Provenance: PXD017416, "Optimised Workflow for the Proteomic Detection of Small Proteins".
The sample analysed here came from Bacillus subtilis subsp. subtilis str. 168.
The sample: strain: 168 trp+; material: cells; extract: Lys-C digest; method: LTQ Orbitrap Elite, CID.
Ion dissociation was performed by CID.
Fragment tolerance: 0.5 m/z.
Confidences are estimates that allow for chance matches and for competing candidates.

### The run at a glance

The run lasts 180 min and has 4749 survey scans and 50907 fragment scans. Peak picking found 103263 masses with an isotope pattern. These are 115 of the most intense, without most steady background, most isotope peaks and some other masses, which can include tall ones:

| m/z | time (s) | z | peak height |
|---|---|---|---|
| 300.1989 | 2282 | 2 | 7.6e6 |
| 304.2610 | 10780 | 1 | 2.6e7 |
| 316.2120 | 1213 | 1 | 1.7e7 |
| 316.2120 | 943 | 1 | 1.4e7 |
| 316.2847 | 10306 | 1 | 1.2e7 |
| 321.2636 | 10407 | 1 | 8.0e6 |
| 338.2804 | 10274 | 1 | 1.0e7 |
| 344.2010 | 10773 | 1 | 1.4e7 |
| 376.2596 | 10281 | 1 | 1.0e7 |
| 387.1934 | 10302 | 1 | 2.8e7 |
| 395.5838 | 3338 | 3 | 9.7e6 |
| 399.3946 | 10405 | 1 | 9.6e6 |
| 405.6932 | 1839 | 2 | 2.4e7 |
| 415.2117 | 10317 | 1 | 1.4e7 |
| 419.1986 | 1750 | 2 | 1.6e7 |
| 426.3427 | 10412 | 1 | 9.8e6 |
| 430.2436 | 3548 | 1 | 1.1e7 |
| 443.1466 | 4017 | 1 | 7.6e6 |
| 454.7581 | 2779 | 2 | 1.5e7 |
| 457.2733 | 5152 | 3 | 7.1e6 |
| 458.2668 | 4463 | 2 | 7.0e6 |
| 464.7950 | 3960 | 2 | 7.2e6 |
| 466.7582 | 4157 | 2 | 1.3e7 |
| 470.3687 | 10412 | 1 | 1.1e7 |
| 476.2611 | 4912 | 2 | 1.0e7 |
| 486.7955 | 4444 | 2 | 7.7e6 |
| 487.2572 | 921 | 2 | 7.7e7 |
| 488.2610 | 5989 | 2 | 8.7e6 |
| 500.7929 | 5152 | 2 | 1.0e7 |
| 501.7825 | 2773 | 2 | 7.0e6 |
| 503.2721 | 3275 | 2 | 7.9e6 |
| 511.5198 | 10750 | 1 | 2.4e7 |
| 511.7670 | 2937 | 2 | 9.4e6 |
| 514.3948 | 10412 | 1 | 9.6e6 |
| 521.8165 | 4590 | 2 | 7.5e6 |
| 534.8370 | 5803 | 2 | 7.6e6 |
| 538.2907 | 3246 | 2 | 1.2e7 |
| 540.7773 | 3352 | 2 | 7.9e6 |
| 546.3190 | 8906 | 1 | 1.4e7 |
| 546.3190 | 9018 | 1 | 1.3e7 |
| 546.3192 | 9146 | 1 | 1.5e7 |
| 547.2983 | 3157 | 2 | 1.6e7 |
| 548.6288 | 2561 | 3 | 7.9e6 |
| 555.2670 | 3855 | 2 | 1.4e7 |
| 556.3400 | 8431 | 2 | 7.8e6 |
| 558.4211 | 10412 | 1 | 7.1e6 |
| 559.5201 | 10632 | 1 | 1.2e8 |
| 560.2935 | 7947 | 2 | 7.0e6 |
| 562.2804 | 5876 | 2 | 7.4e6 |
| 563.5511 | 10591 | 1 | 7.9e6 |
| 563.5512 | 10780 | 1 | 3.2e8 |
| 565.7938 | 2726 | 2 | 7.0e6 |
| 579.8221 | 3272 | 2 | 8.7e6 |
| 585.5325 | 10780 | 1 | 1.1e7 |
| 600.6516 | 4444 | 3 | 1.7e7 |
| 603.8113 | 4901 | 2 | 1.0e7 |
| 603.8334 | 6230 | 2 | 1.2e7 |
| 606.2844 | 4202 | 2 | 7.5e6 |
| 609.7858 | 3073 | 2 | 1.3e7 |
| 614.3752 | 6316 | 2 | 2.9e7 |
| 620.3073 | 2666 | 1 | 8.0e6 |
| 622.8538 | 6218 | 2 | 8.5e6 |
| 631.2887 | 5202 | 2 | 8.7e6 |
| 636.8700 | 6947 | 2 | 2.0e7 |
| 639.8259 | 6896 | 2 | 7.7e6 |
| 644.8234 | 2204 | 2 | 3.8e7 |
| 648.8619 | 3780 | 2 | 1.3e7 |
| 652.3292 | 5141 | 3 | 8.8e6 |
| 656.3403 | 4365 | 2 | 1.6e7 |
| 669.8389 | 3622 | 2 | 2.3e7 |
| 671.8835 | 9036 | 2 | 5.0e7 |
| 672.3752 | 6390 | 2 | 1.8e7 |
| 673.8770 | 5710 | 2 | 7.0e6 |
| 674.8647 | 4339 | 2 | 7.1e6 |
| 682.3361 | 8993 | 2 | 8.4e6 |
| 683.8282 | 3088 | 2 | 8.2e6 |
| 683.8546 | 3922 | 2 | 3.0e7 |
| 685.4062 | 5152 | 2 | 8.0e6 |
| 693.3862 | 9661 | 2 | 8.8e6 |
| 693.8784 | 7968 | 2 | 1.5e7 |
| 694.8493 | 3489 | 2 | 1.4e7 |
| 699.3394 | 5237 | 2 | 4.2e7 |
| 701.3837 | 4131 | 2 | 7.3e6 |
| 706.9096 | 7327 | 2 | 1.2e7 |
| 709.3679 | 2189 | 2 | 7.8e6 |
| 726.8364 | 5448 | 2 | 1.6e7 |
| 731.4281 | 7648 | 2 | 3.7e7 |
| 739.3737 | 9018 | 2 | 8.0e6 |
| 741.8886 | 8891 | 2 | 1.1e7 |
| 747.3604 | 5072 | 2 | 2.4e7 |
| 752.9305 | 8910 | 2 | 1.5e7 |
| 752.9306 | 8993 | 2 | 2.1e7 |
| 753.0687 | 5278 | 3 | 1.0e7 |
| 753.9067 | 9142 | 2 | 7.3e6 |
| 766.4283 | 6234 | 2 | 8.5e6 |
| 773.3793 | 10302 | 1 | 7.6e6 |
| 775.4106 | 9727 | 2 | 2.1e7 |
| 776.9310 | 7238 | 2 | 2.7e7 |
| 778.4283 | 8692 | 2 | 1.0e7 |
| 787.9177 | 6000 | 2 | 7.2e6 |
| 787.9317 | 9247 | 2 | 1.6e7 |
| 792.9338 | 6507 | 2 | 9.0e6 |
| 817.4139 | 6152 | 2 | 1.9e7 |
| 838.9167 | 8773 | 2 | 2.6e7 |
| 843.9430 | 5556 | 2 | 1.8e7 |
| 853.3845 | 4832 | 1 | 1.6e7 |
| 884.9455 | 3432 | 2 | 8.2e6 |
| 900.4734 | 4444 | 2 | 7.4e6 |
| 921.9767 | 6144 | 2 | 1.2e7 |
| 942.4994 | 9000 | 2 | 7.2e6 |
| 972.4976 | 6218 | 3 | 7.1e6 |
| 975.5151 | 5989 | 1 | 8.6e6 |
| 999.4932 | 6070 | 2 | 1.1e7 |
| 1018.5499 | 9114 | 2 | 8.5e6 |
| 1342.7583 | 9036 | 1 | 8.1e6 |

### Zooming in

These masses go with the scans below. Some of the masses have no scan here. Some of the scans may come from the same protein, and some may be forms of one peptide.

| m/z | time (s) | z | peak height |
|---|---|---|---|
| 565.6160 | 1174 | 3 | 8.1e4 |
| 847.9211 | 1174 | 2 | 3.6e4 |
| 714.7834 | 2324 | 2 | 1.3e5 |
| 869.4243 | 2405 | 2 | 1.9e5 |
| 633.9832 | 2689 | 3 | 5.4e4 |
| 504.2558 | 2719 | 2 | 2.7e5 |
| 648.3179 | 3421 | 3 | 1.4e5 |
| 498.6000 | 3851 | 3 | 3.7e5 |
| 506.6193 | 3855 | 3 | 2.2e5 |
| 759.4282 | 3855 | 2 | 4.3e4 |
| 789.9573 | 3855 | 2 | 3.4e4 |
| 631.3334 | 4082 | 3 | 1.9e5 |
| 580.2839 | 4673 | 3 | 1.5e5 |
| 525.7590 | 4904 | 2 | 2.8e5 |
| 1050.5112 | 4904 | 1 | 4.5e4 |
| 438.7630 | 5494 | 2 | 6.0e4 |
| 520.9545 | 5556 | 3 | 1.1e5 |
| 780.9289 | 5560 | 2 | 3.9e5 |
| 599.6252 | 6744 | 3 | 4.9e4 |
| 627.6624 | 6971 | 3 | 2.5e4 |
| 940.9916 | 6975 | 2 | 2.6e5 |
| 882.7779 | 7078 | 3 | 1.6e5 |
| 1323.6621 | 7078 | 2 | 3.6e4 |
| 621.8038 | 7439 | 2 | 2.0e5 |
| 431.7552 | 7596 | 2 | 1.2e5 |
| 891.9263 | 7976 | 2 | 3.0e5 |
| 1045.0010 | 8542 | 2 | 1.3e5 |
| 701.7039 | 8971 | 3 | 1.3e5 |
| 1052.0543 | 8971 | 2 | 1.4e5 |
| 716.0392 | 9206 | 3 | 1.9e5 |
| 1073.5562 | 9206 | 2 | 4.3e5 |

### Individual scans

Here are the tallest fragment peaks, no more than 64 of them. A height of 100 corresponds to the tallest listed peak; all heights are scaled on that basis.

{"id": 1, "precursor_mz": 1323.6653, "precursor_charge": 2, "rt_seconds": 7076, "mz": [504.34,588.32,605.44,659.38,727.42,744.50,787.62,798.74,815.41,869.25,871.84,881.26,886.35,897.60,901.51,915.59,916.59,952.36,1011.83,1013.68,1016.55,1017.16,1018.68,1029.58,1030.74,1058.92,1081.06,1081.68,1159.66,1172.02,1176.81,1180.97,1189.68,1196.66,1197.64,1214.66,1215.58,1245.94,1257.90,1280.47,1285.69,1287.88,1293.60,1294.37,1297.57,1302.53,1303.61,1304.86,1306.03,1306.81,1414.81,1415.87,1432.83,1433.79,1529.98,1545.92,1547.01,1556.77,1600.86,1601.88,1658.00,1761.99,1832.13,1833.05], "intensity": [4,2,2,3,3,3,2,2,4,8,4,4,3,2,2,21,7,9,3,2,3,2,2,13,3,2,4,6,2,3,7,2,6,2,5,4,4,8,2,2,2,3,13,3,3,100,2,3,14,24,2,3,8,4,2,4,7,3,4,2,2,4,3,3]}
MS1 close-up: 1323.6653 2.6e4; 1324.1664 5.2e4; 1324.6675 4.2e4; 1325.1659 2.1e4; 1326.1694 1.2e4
Interpreted peaks:
- y8, 915.59
- y9, 1029.58
- y17 2+, 952.36
- y12, 1432.83
- y22 2+, 1245.94
- y10, 1176.81
- b11-NH3, 1197.64
- y13, 1545.92
- y19 2+, 1081.06
- y4, 504.34
- b11, 1214.66
- b14-NH3, 1600.86
- y12 iso1, 1433.79
- y15 2+, 881.26
- b7, 815.41
- y18 2+, 1016.55
- y12-NH3, 1415.87
- y9 iso1, 1030.74
- y11, 1304.86
- y16 iso1, 1833.05
- b6-NH3, 727.42
- b8, 886.35
- y16, 1832.13
- b14-NH3 iso1, 1601.88
- y8-H2O, 897.60
- y10-NH3, 1159.66
- y12-H2O, 1414.81
- y5, 605.44
- b11-H2O, 1196.66
Proposed sequence: (carb)-LLSEEEAASQIQQFNPGRTPYPK
Match confidence: 0.85
Alternative assignments: n/a

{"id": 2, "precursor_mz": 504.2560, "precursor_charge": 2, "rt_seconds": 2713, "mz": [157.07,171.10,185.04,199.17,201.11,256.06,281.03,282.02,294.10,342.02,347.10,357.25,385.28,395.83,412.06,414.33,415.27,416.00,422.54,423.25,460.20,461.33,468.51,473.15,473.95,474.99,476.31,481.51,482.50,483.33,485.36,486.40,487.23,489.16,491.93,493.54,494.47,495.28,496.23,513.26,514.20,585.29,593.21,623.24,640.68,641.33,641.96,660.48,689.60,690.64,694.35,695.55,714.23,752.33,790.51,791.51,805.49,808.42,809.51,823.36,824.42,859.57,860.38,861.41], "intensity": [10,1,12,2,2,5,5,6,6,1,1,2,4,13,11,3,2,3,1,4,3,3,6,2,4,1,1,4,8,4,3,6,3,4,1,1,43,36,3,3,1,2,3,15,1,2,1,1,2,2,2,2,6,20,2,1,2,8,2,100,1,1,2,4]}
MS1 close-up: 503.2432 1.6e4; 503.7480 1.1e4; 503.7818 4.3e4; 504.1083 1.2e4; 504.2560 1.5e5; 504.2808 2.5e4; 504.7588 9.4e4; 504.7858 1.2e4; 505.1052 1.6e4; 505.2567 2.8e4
Interpreted peaks:
- y7, 823.36
- y4, 494.47
- y6, 752.33
- y5, 623.24
- b2, 185.04
- y7 2+, 412.06
- a2, 157.07
- b7, 714.23
- y2, 294.10
- b3, 256.06
- b8, 861.41
- b4, 385.28
- y3, 423.25
- b6, 585.29
- y7 iso1, 824.42
Proposed sequence: ALAEEAEFK
Match confidence: 0.99
Alternative assignments: n/a

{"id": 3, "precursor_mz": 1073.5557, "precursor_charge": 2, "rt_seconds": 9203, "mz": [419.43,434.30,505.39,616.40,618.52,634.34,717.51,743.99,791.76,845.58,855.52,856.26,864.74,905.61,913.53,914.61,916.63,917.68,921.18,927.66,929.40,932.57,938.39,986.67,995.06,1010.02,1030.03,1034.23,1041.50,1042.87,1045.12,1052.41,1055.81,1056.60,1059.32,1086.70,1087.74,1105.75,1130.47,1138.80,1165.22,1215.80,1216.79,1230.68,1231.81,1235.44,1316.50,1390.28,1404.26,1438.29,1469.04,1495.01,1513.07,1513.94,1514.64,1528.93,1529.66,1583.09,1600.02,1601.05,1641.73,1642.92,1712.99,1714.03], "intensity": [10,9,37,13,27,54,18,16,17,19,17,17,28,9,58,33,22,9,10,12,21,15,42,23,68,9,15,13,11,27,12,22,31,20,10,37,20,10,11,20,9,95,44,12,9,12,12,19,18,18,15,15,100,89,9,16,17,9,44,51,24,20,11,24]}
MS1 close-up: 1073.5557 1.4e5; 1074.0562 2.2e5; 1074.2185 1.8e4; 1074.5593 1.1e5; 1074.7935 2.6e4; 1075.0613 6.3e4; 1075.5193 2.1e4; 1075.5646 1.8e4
Interpreted peaks:
- y15, 1513.07
- y12, 1215.80
- y15 iso1, 1513.94
- b8-H2O, 913.53
- b5, 634.34
- y16 iso1, 1601.05
- y16, 1600.02
- y12 iso1, 1216.79
- y18 2+, 938.39
- y11, 1086.70
- y5, 505.39
- b8-H2O iso1, 914.61
- y17 2+, 864.74
- y6, 618.52
- y9, 916.63
- y11 iso1, 1087.74
- y8, 845.58
- y7, 717.51
- b14, 1528.93
- b5-H2O, 616.40
- b11, 1230.68
- b16, 1712.99
- b3, 419.43
- b11 iso1, 1231.81
- y4, 434.30
- y9 iso1, 917.68
Proposed sequence: (carb)-DLFQSPTVEGLAQVIASAEK
Match confidence: 0.85
Alternative assignments: n/a

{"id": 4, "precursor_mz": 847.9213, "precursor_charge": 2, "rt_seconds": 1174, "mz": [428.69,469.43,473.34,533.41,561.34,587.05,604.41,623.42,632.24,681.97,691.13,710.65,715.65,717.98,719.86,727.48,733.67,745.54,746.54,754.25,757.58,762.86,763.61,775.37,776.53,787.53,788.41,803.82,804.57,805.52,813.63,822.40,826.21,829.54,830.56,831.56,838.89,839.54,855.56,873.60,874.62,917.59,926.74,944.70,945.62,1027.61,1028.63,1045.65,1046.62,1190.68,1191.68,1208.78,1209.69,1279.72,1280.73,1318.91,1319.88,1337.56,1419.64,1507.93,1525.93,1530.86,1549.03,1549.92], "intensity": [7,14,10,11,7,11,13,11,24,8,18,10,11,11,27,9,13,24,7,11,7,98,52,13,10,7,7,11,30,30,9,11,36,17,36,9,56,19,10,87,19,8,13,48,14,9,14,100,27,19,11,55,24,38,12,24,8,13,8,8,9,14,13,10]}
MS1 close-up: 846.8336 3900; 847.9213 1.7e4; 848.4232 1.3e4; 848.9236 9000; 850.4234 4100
Interpreted peaks:
- y9, 1045.65
- y14 2+, 762.86
- y7, 873.60
- precursor-H2O 2+, 838.89
- y10, 1208.78
- y8, 944.70
- y11, 1279.72
- b9-H2O, 804.57
- y9 iso1, 1046.62
- y10 iso1, 1209.69
- b13, 1318.91
- y7 iso1, 874.62
- y10-H2O, 1190.68
- y12 2+, 691.13
- y9-NH3, 1028.63
- y8 iso1, 945.62
- b6-H2O, 469.43
- b15-H2O, 1530.86
- b15, 1549.03
- y11 iso1, 1280.73
- b9, 822.40
- b15 iso1, 1549.92
- y6, 776.53
- y7-H2O, 855.56
- b14 2+ or y13-H2O 2+, 710.65
- b13 iso1, 1319.88
- y14-NH3, 1507.93
Proposed sequence: AVSGTAYTAPRNETEK
Match confidence: 0.99
Alternative assignments: n/a

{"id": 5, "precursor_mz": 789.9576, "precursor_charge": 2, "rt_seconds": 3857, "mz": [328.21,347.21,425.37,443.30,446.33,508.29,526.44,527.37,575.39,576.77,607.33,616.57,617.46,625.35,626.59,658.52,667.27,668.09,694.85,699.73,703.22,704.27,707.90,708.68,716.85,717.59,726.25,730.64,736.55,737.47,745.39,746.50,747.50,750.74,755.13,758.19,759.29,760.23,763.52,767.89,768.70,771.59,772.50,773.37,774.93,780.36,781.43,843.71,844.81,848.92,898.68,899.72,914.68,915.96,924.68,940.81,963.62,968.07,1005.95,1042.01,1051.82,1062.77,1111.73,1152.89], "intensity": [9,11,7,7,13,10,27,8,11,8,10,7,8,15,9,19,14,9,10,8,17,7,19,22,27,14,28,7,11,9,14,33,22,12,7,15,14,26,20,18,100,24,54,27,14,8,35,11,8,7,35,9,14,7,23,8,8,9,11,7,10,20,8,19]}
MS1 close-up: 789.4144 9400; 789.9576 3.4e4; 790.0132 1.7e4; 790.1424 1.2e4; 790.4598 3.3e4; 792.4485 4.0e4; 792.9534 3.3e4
Interpreted peaks:
- precursor-H2O 2+, 781.43
- y9 2+, 526.44
- y8, 914.68
- y3, 347.21
- b7, 736.55
- y7, 843.71
- y9, 1051.82
- b3, 328.21
- b9, 963.62
- y10 2+, 576.77
- y5, 616.57
Proposed sequence: (carb)-GNIVTHANILRTVK
Match confidence: 0.55
Alternative assignments: n/a

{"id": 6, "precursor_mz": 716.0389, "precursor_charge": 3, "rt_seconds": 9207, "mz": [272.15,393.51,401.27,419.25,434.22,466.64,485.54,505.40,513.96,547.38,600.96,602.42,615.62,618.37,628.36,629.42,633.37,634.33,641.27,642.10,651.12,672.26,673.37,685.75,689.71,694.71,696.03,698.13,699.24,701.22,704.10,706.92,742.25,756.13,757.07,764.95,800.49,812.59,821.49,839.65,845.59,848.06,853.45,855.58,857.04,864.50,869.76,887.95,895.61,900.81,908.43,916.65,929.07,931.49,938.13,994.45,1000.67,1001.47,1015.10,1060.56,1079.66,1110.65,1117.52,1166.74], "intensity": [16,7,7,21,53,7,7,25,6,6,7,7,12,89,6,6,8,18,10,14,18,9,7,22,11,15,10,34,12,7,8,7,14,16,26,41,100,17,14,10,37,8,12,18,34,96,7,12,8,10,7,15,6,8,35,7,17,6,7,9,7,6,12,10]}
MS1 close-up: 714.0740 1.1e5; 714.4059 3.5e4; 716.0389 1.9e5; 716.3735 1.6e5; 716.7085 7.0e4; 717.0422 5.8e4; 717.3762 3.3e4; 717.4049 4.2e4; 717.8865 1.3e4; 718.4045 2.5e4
The same neutral mass as scan 3, in a different charge state and at about the same time. Shared peaks include scan 3's b5, y4, y5, y6, y8, y9, y17 2+ and y18 2+.
Interpreted peaks:
- y16 2+, 800.49
- y17 2+, 864.50
- y6, 618.37
- y4, 434.22
- b14 2+, 764.95
- y8, 845.59
- y18 2+, 938.13
- b16 2+, 857.04
- y15 2+, 757.07
- y5, 505.40
- b3, 419.25
- y17-H2O 2+, 855.58
- b5, 634.33
- b15-H2O 2+, 812.59
- b19 2+, 1000.67
- b2, 272.15
- b14-H2O 2+, 756.13
- y9, 916.65
- b15 2+, 821.49
- b10, 1117.52
- b17 2+, 900.81
- b9, 1060.56
- b8, 931.49
- b16-H2O 2+, 848.06
- b3-H2O, 401.27
- y19 2+, 994.45
- b4, 547.38
- y18-H2O 2+, 929.07
Proposed sequence: (carb)-DLFQSPTVEGLAQVIASAEK
Match confidence: 0.75
Alternative assignments: n/a

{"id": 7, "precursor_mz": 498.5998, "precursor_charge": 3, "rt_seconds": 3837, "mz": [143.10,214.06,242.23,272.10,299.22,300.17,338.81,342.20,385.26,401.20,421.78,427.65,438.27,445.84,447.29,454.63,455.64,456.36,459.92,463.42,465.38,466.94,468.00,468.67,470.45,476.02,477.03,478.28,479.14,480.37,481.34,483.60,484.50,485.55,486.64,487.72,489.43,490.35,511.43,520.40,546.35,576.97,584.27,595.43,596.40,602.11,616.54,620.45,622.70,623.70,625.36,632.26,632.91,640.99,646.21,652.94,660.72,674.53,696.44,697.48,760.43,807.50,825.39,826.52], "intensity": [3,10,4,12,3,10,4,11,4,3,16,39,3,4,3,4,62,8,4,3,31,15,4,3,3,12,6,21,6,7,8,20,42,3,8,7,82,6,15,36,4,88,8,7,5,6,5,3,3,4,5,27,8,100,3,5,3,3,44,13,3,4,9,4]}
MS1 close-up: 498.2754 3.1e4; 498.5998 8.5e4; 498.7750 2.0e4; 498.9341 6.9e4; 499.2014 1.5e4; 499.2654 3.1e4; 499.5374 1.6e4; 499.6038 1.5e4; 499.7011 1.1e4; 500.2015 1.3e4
Interpreted peaks:
- y10 2+, 640.99
- y9 2+, 576.97
- y7 2+, 455.64
- y10 3+, 427.65
- y8 2+, 520.40
- y11 3+, 465.38
- y10-H2O 3+, 421.78
- y8-H2O 2+, 511.43
- y6 3+, 272.10
- b3, 342.20
- b2, 214.06
- b5, 584.27
- b4-NH3, 438.27
- b11 2+, 674.53
Proposed sequence: (carb)-GIQLEPHPFERK
Match confidence: 0.80
Alternative assignments: n/a

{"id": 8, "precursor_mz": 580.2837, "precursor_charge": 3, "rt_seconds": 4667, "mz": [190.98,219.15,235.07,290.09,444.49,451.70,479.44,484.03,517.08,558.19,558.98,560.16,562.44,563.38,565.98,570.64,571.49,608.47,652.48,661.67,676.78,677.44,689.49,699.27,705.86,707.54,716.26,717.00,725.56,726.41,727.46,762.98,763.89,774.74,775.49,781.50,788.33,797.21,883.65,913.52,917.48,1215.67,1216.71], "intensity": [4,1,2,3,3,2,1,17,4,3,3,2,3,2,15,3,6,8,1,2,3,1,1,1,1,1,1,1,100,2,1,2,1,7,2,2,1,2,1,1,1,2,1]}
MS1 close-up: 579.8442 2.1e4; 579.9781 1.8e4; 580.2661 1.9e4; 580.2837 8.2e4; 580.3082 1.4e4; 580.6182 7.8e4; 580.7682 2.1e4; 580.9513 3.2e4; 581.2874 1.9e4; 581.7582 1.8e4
Interpreted peaks:
- y12 2+, 725.56
- y12 3+, 484.03
- y10 2+, 608.47
- y13 2+, 774.74
- b1, 190.98
- y13 3+, 517.08
- b2, 290.09
- y11 2+, 676.78
- y11 3+, 451.70
- b13 2+, 797.21
Proposed sequence: (carb)-FVPHPFTSGERMYK
Match confidence: 0.85
Alternative assignments: n/a

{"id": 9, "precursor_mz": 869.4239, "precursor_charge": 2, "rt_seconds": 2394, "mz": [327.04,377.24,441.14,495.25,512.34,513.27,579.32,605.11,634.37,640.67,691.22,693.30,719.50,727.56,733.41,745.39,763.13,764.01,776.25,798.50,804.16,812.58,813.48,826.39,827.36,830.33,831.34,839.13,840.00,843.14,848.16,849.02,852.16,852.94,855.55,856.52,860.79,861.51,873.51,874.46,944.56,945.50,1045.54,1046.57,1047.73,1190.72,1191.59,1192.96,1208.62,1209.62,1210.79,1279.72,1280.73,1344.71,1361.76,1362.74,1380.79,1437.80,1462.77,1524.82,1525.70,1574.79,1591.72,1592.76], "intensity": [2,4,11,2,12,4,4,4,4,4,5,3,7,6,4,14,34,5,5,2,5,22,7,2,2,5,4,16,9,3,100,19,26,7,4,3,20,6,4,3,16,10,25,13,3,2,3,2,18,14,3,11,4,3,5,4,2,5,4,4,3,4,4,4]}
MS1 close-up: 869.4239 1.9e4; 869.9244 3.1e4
Relative to scan 4, this peptide measures about 43.01 Da heavier. The peaks in common include scan 4's y7, y8, y9, y10, y11 and y14 2+. Moved by the same mass: scan 4's b13 to 1361.76, b15 to 1591.72.
Interpreted peaks:
- y14 2+, 763.13
- y9, 1045.54
- y15 2+, 812.58
- precursor-H2O 2+, 860.79
- y10, 1208.62
- y8, 944.56
- y10 iso1, 1209.62
- y9 iso1, 1046.57
- b6-H2O, 512.34
- b5-H2O, 441.14
- y11, 1279.72
- y8 iso1, 945.50
- y13 2+, 719.50
- b13, 1361.76
- y13, 1437.80
- y7, 873.51
- y7-H2O, 855.55
- y14, 1524.82
- b15 iso1, 1592.76
- y3, 377.24
- b15-NH3, 1574.79
- b14, 1462.77
- b15, 1591.72
- y11 iso1, 1280.73
- b13-NH3, 1344.71
- y10-NH3, 1191.59
- y7 iso1, 874.46
- b7, 693.30
- y14 iso1, 1525.70
- y10-H2O, 1190.72
- y12, 1380.79
Proposed sequence: (carb)-AVSGTAYTAPRNETEK
Match confidence: 0.85
Alternative assignments: n/a

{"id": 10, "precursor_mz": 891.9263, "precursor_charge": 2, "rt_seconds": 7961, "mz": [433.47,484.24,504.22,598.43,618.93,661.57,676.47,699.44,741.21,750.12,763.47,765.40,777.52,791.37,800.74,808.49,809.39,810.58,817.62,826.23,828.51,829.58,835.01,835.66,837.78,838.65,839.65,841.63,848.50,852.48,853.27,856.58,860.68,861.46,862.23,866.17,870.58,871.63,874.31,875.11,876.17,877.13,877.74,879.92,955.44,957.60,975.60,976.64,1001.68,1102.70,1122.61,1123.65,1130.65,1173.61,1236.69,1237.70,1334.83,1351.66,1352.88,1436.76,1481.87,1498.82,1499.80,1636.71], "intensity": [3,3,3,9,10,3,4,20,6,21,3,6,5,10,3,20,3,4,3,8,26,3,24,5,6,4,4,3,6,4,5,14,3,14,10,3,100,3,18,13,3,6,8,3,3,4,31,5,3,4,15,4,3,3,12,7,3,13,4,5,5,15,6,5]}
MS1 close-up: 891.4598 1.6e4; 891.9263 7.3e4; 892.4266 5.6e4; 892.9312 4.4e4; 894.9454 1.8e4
Interpreted peaks:
- y9, 975.60
- y8, 828.51
- y15 2+, 835.01
- y13 2+, 750.12
- b7, 808.49
- y7, 699.44
- y10, 1122.61
- y13, 1498.82
- y12, 1351.66
- y11, 1236.69
- b7-NH3, 791.37
- y11 2+, 618.93
- y6, 598.43
- y15-H2O 2+, 826.23
- y11 iso1, 1237.70
- y13 iso1, 1499.80
- y9 iso1, 976.64
- b13, 1436.76
- b15, 1636.71
- y12 2+, 676.47
- y10 iso1, 1123.65
- y9-H2O, 957.60
- y8-H2O, 810.58
- b7 iso1, 809.39
- y4, 484.24
- y8 iso1, 829.58
- b8, 955.44
Proposed sequence: (carb)-AGIFDNFFETGGHSLK
Match confidence: 0.85
Alternative assignments: n/a

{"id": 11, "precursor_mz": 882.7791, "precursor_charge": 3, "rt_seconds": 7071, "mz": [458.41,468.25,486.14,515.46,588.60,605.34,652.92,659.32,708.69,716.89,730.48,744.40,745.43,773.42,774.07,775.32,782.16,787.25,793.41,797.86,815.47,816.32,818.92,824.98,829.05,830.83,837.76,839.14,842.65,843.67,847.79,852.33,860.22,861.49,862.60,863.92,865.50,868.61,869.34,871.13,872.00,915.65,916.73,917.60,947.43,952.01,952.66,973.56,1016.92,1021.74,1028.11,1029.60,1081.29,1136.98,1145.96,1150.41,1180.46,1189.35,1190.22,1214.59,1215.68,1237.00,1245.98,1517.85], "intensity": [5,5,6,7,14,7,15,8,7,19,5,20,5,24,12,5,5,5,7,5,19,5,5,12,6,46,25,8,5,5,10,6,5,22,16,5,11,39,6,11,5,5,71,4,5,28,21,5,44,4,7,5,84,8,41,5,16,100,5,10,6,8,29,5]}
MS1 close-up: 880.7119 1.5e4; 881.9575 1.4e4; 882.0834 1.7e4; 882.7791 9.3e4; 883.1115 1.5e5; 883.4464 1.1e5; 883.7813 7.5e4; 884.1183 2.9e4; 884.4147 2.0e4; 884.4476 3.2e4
The same neutral mass as scan 1, in a different charge state and at about the same time. Shared peaks include that scan's b11, y5, y8, y9, y17 2+, y18 2+, y19 2+ and y22 2+.
Interpreted peaks:
- y21 2+, 1189.35
- y19 2+, 1081.29
- y16 2+, 916.73
- y22 3+, 830.83
- y18 2+, 1016.92
- y20 2+, 1145.96
- y22 2+, 1245.98
- y17 2+, 952.01
- y14 2+, 837.76
- y13 2+, 773.42
- b6, 744.40
- y12 2+, 716.89
- b7, 815.47
- y21-H2O 2+ or y21-NH3 2+, 1180.46
- y11 2+, 652.92
- b11, 1214.59
- y9 2+, 515.46
- y5, 605.34
- b11 iso1, 1215.68
- b4-H2O, 468.25
- b6 iso1, 745.43
- b9, 973.56
- y8, 915.65
- b7 iso1, 816.32
- y9, 1029.60
- b18 2+, 1021.74
Proposed sequence: (carb)-LLSEEEAASQIQQFNPGRTPYPK
Match confidence: 0.85
Alternative assignments: n/a

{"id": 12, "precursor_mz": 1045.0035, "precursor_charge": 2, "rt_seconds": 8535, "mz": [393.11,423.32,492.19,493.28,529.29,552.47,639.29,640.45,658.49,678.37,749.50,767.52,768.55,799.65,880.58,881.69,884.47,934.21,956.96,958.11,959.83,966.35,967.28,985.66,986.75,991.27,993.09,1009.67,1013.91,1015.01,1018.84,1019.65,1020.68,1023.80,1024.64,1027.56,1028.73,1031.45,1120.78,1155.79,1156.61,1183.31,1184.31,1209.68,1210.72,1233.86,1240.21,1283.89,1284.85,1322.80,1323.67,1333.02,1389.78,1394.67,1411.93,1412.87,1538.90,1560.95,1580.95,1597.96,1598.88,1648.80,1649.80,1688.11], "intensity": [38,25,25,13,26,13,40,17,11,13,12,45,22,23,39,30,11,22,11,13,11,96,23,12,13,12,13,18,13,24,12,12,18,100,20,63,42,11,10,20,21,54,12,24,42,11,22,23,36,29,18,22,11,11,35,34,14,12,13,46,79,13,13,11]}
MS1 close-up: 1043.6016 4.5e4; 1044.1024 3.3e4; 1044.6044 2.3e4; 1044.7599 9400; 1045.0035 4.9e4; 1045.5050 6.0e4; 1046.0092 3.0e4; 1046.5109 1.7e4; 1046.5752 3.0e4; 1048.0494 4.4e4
Interpreted peaks:
- y15 2+, 966.35
- y8, 1027.56
- y12, 1597.96
- y6, 767.52
- y8 iso1, 1028.73
- y5, 639.29
- y7, 880.58
- b3, 393.11
- y11, 1411.93
- y11 iso1, 1412.87
- b10, 1322.80
- b4, 492.19
- y3, 423.32
- b9, 1209.68
- y10, 1283.89
- y12 2+, 799.65
- y6 iso1, 768.55
- y9, 1155.79
- b10 iso1, 1323.67
- y8-H2O, 1009.67
- y5 iso1, 640.45
- b13-H2O, 1648.80
- b5, 678.37
- y12-NH3, 1580.95
- y4, 552.47
- y6-H2O, 749.50
- y14 2+, 884.47
Proposed sequence: (carb)-DYAVWQQQFIQSELYK
Match confidence: 0.85
Alternative assignments: n/a

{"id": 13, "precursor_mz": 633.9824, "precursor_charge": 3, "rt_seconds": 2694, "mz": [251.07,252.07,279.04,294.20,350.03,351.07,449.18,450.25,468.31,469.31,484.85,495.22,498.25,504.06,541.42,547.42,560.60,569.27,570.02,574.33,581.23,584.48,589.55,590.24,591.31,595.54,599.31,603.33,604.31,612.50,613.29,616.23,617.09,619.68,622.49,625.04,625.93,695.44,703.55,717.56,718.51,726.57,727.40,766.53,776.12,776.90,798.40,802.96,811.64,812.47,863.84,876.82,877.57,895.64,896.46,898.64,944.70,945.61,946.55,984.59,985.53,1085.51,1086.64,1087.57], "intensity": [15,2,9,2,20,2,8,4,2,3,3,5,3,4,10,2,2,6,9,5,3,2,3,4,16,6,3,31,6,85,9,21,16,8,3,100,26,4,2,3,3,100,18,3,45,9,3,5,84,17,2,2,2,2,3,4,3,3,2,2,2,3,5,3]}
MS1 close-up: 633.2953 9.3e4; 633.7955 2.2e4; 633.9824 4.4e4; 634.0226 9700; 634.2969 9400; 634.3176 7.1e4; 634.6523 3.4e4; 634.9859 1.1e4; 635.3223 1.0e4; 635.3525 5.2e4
Interpreted peaks:
- y12 2+, 726.57
- y14 2+, 811.64
- y13 2+, 776.12
- b10 2+, 603.33
- b3, 350.03
- a2, 251.07
- y14 3+, 541.42
- b2, 279.04
- b4, 449.18
- y10 2+, 569.27
- y4, 495.22
- y6, 695.44
- b3 iso1, 351.07
Proposed sequence: DYAVWQSRQAAEGYKK
Match confidence: 0.99
Alternative assignments: n/a

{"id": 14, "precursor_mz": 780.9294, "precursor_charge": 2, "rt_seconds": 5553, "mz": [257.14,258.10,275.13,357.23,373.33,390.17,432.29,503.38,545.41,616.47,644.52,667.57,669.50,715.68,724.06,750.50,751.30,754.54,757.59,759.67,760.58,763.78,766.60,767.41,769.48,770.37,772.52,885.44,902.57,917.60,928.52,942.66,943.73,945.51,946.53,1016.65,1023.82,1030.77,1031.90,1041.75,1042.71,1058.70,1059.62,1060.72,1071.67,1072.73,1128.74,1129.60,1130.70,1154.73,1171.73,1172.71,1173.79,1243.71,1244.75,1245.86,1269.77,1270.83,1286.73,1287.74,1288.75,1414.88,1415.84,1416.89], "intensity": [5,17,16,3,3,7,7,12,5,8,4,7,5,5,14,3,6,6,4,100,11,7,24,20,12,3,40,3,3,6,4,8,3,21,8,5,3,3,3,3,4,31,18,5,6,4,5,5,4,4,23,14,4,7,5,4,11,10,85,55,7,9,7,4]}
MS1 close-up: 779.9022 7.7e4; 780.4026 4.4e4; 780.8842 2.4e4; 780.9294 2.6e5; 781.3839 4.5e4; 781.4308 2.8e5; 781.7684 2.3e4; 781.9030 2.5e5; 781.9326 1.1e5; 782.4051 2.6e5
Interpreted peaks:
- b11, 1286.73
- b11 iso1, 1287.74
- b9, 1058.70
- b10, 1171.73
- b8, 945.51
- b9 iso1, 1059.62
- y2, 275.13
- b10 iso1, 1172.71
- y12 2+, 724.06
- y4, 503.38
- b11-NH3, 1269.77
- b11-NH3 iso1, 1270.83
- b12, 1414.88
- b8 iso1, 946.53
- y5, 616.47
- y11 2+, 667.57
- b12 iso1, 1415.84
- a8, 917.60
- a7, 754.54
- b6, 669.50
- b10-NH3, 1154.73
- b8-NH3, 928.52
- b9-NH3, 1041.75
- y3-NH3, 373.33
Proposed sequence: (carb)-ALGNNRLYILDQK
Match confidence: 0.90
Alternative assignments: n/a

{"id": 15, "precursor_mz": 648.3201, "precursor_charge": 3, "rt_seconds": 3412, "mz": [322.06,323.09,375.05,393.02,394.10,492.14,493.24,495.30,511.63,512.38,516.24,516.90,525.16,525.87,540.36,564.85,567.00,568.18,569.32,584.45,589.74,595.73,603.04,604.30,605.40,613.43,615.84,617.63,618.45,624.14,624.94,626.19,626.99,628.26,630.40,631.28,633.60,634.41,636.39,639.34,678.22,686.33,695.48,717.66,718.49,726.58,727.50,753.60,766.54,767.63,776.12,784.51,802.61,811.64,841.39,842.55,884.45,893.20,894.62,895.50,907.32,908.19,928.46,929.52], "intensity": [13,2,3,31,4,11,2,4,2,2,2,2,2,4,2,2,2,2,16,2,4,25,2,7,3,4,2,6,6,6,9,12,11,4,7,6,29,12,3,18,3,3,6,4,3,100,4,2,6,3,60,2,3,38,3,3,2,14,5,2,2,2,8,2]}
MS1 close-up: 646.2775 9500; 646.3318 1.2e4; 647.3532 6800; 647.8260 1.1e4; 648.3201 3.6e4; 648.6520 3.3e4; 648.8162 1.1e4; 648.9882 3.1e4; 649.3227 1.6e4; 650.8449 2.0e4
Against scan 13, the neutral mass is about 43.01 Da heavier. Shared peaks include scan 13's y4, y10 2+, y12 2+, y13 2+ and y14 2+. Moved by the same mass, divided by the ion's charge: that scan's b2 to 322.06, b3 to 393.02, b4 to 492.14, b10 2+ to 624.94.
Interpreted peaks:
- y12 2+, 726.58
- y13 2+, 776.12
- y14 2+, 811.64
- b3, 393.02
- y11 2+, 633.60
- y15 3+, 595.73
- y10 2+, 569.32
- y15 2+ or b7, 893.20
- b2, 322.06
- b4, 492.14
- b10 2+, 624.94
- b3 iso1, 394.10
- y4, 495.30
- b5, 678.22
- b4 iso1, 493.24
Proposed sequence: (carb)-DYAVWQSRQAAEGYKK
Match confidence: 0.85
Alternative assignments: n/a

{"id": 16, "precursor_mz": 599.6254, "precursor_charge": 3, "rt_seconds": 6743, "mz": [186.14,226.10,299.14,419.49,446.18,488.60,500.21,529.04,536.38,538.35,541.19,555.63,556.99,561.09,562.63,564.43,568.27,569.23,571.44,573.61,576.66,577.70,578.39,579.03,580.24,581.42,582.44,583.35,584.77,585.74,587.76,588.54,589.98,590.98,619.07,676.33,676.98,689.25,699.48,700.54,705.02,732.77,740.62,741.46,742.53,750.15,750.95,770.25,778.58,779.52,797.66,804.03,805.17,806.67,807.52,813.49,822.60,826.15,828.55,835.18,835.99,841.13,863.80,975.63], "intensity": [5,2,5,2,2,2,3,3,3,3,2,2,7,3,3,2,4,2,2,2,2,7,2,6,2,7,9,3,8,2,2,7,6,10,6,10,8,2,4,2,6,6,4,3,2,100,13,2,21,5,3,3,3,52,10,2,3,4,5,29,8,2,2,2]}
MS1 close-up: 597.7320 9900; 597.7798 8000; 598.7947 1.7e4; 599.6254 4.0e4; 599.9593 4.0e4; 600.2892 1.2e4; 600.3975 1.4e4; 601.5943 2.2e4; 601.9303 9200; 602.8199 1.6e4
Compared with scan 10, this peptide measures about 14.02 Da heavier. Shared peaks include scan 10's y7, y8, y11 2+, y12 2+, y13 2+ and y15 2+. Moved by the same mass: scan 10's b7 to 822.60.
Interpreted peaks:
- y13 2+, 750.15
- y14 2+, 806.67
- y15 2+, 835.18
- y12 2+, 676.33
- y11 2+, 619.07
- y8, 828.55
- b3, 299.14
- b2, 186.14
- y7, 699.48
- b7, 822.60
- y7 iso1, 700.54
Proposed sequence: (cam)-AGIFDNFFETGGHSLK
Match confidence: 0.70
Alternative assignments: n/a

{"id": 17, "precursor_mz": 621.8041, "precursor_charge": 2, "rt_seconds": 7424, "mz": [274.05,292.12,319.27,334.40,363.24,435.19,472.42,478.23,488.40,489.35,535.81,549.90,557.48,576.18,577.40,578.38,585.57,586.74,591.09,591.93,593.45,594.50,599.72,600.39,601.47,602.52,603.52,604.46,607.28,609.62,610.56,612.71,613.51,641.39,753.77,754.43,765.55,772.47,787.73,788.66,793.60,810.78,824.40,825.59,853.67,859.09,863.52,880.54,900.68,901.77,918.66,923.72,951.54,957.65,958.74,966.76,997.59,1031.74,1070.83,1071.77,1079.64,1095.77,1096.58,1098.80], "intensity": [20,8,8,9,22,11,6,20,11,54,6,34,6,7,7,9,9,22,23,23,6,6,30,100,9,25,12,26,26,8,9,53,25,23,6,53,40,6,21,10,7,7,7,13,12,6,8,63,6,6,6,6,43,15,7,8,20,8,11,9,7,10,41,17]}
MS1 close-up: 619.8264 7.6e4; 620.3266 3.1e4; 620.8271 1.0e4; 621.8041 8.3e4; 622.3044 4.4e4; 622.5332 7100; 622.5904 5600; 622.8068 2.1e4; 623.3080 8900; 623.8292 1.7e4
Interpreted peaks:
- y7, 880.54
- y4, 489.35
- b6, 754.43
- precursor-H2O 2+, 612.71
- y8, 951.54
- b9, 1096.58
- y6, 765.55
- y9 2+, 549.90
- y5, 602.52
- b5, 641.39
- b3, 363.24
- b4, 478.23
- b8, 997.59
- y5 iso1, 603.52
- y7-NH3, 863.52
- b2, 292.12
- b9-NH3, 1079.64
- y4-NH3, 472.42
Proposed sequence: (carb)-TFADYLNEVK
Match confidence: 0.90
Alternative assignments: n/a

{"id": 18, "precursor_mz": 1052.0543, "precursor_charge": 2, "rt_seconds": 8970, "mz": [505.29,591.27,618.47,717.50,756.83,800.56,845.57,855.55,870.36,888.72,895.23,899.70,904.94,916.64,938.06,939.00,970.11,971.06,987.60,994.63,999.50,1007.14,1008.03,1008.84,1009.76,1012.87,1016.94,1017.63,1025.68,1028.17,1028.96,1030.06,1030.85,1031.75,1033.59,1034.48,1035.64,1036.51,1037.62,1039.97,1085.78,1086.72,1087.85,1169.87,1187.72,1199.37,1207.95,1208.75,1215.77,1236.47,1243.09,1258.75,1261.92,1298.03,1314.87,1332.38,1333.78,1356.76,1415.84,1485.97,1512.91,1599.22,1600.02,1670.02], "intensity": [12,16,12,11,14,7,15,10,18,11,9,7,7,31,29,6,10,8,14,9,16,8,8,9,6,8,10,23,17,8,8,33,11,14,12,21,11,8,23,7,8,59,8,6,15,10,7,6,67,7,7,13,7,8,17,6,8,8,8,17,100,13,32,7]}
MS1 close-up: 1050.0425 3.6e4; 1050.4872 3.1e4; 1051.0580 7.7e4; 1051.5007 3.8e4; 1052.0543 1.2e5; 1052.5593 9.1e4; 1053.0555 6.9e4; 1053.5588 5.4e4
Compared with scan 3, this peptide measures about 43.00 Da lighter. Recurring here: that scan's y7, y8, y9, y11, y12, y15, y16 and y18 2+. Shifted by that mass: that scan's b5 to 591.27, b11 to 1187.72, b14 to 1485.97, b16 to 1670.02.
Interpreted peaks:
- y15, 1512.91
- y12, 1215.77
- y11, 1086.72
- y16, 1600.02
- y9, 916.64
- y18 2+, 938.06
- b9, 1017.63
- b14, 1485.97
- y13, 1314.87
- b9-H2O, 999.50
- b5, 591.27
- y8, 845.57
- b11, 1187.72
- b12, 1258.75
- y6, 618.47
- y5, 505.29
- y7, 717.50
- y17-H2O 2+, 855.55
- y19 2+, 994.63
- y11 iso1, 1087.85
- y14, 1415.84
- y9-NH3, 899.70
- y16 2+, 800.56
- b16, 1670.02
Proposed sequence: DLFQSPTVEGLAQVIASAEK
Match confidence: 0.99
Alternative assignments: n/a

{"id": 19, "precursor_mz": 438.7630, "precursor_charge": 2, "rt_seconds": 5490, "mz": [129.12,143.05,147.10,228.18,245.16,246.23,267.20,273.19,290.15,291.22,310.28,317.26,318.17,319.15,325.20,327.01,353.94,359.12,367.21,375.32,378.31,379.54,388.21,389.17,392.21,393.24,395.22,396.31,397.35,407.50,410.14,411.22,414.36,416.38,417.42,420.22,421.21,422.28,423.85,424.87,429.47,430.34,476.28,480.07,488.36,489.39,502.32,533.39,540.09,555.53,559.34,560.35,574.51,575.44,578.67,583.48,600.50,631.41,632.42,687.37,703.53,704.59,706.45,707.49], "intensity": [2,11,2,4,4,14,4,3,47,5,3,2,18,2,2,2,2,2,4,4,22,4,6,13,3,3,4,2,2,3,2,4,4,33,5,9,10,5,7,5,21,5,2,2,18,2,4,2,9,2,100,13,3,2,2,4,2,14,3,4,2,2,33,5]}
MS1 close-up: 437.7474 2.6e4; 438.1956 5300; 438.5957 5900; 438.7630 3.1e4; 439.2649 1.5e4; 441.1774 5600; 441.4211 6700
Interpreted peaks:
- y5, 559.34
- a2, 290.15
- y6, 706.45
- y4, 488.36
- b2, 318.17
- y2, 246.23
- b5, 631.41
- y5 iso1, 560.35
- b3, 389.17
- a1, 143.05
- y6 iso1, 707.49
- b4, 502.32
- y3, 375.32
- y2-H2O, 228.18
- b5 iso1, 632.42
- y4 iso1, 489.39
- y1, 147.10
- y1-H2O, 129.12
Proposed sequence: (cam)-LFALEVK
Match confidence: 0.90
Alternative assignments: n/a

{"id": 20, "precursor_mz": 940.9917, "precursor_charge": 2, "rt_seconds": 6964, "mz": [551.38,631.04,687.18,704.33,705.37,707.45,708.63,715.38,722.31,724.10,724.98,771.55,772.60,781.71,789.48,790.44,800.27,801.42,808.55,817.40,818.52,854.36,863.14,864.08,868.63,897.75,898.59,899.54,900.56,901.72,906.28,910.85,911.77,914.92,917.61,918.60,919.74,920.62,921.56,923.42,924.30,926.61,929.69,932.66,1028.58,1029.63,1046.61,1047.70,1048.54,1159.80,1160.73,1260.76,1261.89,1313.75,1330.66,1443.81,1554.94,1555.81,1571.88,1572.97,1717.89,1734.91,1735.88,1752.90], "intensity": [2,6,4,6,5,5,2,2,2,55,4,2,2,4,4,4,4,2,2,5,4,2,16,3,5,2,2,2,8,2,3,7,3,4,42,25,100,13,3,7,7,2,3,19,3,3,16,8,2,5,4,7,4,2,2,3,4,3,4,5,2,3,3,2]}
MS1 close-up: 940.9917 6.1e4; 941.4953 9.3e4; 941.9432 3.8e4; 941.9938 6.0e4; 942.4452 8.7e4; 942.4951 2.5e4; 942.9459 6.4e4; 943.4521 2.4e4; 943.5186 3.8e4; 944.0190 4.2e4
Interpreted peaks:
- y12 2+, 724.10
- y7, 917.61
- y7 iso1, 918.60
- y14 2+, 863.14
- y8, 1046.61
- y8 iso1, 1047.70
- y7-NH3, 900.56
- y10, 1260.76
- y10 2+, 631.04
- b6-H2O, 704.33
- b7-H2O, 817.40
- y5, 707.45
- y9, 1159.80
- b13 iso1, 1572.97
- y10 iso1, 1261.89
- y9 iso1, 1160.73
- b13, 1571.88
- b14, 1734.91
- y8-H2O, 1028.58
- b14 iso1, 1735.88
- b12, 1443.81
- y4, 551.38
- y5 iso1, 708.63
- b11, 1330.66
- b11-NH3, 1313.75
- b6, 722.31
- y7-NH3 iso1, 901.72
- y7-H2O, 899.54
- b14-NH3, 1717.89
Proposed sequence: (carb)-LYDGETLEPLRIQYK
Match confidence: 0.90
Alternative assignments: n/a

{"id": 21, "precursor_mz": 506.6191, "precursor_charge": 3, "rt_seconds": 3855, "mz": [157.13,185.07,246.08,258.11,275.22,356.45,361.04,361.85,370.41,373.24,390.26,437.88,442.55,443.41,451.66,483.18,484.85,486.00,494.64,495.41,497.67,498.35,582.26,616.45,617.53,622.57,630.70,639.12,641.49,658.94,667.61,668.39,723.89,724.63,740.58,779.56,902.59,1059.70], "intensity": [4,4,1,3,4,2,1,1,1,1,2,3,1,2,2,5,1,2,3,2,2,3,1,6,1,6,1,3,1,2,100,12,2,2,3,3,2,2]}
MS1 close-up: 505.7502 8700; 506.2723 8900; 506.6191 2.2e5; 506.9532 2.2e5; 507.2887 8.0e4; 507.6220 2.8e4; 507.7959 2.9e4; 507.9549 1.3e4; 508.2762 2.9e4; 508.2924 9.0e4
Against scan 14, the neutral mass is about 43.01 Da lighter. Recurring here: scan 14's y2, y5, y11 2+ and y12 2+. Shifted by that mass: that scan's b8 to 902.59.
Interpreted peaks:
- y11 2+, 667.61
- b11 2+, 622.57
- y5, 616.45
- y12 3+, 483.18
- y2, 275.22
- a2, 157.13
- b2, 185.07
- y6, 779.56
- y10 2+, 639.12
- y7-H2O 2+, 437.88
- y2-NH3, 258.11
- y12 2+, 723.89
- b8 2+, 451.66
- b8, 902.59
- y5 iso1, 617.53
Proposed sequence: ALGNNRLYILDQK
Match confidence: 0.99
Alternative assignments: n/a

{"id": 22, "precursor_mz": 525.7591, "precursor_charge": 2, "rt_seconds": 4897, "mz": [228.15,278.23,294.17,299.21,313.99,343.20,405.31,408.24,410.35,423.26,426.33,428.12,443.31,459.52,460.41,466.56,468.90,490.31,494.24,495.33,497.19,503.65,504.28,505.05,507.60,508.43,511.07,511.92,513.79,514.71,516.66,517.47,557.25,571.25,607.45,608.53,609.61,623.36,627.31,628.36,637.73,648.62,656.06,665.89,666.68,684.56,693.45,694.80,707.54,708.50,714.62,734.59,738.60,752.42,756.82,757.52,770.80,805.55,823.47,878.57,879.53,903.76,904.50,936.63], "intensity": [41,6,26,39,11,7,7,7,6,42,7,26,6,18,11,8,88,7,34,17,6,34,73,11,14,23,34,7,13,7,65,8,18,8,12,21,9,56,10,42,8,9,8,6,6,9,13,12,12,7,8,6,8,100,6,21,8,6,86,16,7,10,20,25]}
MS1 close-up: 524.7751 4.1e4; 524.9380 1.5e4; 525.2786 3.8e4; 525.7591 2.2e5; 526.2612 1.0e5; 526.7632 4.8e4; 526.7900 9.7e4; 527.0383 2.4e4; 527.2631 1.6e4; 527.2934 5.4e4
Relative to scan 2, this peptide measures about 43.01 Da heavier. Recurring here: that scan's y2, y3, y4, y5, y6 and y7. Shifted by that mass: scan 2's b2 to 228.15, b3 to 299.21, b4 to 428.12, b6 to 628.36, b7 to 757.52.
Interpreted peaks:
- y6, 752.42
- y8 2+, 468.90
- y7, 823.47
- precursor-H2O 2+, 516.66
- y5, 623.36
- y3, 423.26
- b6, 628.36
- b2, 228.15
- b3, 299.21
- y4, 494.24
- b4, 428.12
- y2, 294.17
- y8, 936.63
- b7, 757.52
- b8, 904.50
- b5, 557.25
- y3-H2O, 405.31
- b4-H2O, 410.35
- y7-H2O, 805.55
Proposed sequence: (carb)-ALAEEAEFK
Match confidence: 0.90
Alternative assignments: n/a

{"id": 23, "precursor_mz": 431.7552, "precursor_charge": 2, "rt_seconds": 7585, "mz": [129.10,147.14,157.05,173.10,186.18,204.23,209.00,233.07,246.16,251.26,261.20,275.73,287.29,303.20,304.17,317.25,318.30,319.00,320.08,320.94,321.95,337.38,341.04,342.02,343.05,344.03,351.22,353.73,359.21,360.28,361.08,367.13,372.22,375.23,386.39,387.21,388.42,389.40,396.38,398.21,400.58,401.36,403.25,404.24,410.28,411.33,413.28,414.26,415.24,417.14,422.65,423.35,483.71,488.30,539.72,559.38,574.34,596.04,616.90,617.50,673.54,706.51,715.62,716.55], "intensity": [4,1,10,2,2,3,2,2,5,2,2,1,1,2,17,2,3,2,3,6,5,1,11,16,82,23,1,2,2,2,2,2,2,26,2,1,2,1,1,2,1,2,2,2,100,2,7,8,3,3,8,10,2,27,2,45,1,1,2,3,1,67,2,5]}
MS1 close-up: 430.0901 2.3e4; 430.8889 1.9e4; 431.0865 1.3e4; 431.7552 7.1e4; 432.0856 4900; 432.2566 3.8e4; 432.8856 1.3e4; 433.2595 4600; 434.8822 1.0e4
Compared with scan 19, this peptide measures about 14.02 Da lighter. The peaks in common include scan 19's y2, y5 and y6. Shifted by that mass: scan 19's b2 to 304.17.
Interpreted peaks:
- y6, 706.51
- y5, 559.38
- y4 or b4, 488.30
- b3 or y3, 375.23
- b2, 304.17
- b1, 157.05
- precursor-H2O 2+, 422.65
- y2, 246.16
- b6, 716.55
Proposed sequence: (carb)-LFALEVK
Match confidence: 0.80
Alternative assignments: n/a

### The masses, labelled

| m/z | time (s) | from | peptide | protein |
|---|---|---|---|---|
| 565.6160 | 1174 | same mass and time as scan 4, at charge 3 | AVSGTAYTAPRNETEK | srfAA |
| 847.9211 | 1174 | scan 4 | AVSGTAYTAPRNETEK | srfAA |
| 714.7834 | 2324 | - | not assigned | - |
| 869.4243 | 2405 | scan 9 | (carb)-AVSGTAYTAPRNETEK | srfAA |
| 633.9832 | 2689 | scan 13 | DYAVWQSRQAAEGYKK | srfAA |
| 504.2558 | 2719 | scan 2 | ALAEEAEFK | srfAA |
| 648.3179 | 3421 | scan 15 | (carb)-DYAVWQSRQAAEGYKK | srfAA |
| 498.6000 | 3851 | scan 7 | (carb)-GIQLEPHPFERK (uncertain) | srfAA, if the peptide is right |
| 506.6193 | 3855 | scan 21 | ALGNNRLYILDQK | srfAA |
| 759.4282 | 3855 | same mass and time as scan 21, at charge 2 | ALGNNRLYILDQK | srfAA |
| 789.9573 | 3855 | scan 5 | (carb)-GNIVTHANILRTVK (uncertain) | srfAA, if the peptide is right |
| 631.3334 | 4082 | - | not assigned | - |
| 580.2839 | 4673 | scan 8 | (carb)-FVPHPFTSGERMYK | srfAA |
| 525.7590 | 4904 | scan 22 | (carb)-ALAEEAEFK | srfAA |
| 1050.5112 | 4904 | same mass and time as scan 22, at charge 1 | (carb)-ALAEEAEFK | srfAA |
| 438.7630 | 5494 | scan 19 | (cam)-LFALEVK | srfAA |
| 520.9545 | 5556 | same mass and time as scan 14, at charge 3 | (carb)-ALGNNRLYILDQK | srfAA |
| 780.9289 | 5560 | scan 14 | (carb)-ALGNNRLYILDQK | srfAA |
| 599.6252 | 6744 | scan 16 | (cam)-AGIFDNFFETGGHSLK (uncertain) | srfAA, if the peptide is right |
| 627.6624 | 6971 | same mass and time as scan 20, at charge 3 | (carb)-LYDGETLEPLRIQYK | srfAA |
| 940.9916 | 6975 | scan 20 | (carb)-LYDGETLEPLRIQYK | srfAA |
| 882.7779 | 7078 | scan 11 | (carb)-LLSEEEAASQIQQFNPGRTPYPK | srfAA |
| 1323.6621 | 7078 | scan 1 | (carb)-LLSEEEAASQIQQFNPGRTPYPK | srfAA |
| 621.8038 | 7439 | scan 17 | (carb)-TFADYLNEVK | srfAA |
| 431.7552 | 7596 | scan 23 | (carb)-LFALEVK (uncertain) | srfAA, if the peptide is right |
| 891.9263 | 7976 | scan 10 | (carb)-AGIFDNFFETGGHSLK | srfAA |
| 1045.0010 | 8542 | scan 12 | (carb)-DYAVWQQQFIQSELYK | srfAA |
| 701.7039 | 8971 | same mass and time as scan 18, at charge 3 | DLFQSPTVEGLAQVIASAEK | srfAA |
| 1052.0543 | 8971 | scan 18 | DLFQSPTVEGLAQVIASAEK | srfAA |
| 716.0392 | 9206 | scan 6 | (carb)-DLFQSPTVEGLAQVIASAEK (uncertain) | srfAA, if the peptide is right |
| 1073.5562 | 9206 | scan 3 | (carb)-DLFQSPTVEGLAQVIASAEK | srfAA |

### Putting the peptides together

- Scans 1, 2, 3, 4, 8, 9, 10, 11, 12, 13, 14, 15, 17, 18, 19, 20, 21 and 22: 12 peptides of Surfactin synthase subunit 1 (srfAA, P27206). These scans cover residues 782-794, 956-978, 993-1008, 1220-1235, 1481-1503, 1614-1622, 1869-1882, 2067-2086, 2244-2274 and 2390-2399 of its 3587 residues. Scans 5, 6, 7, 16 and 23 may belong here too.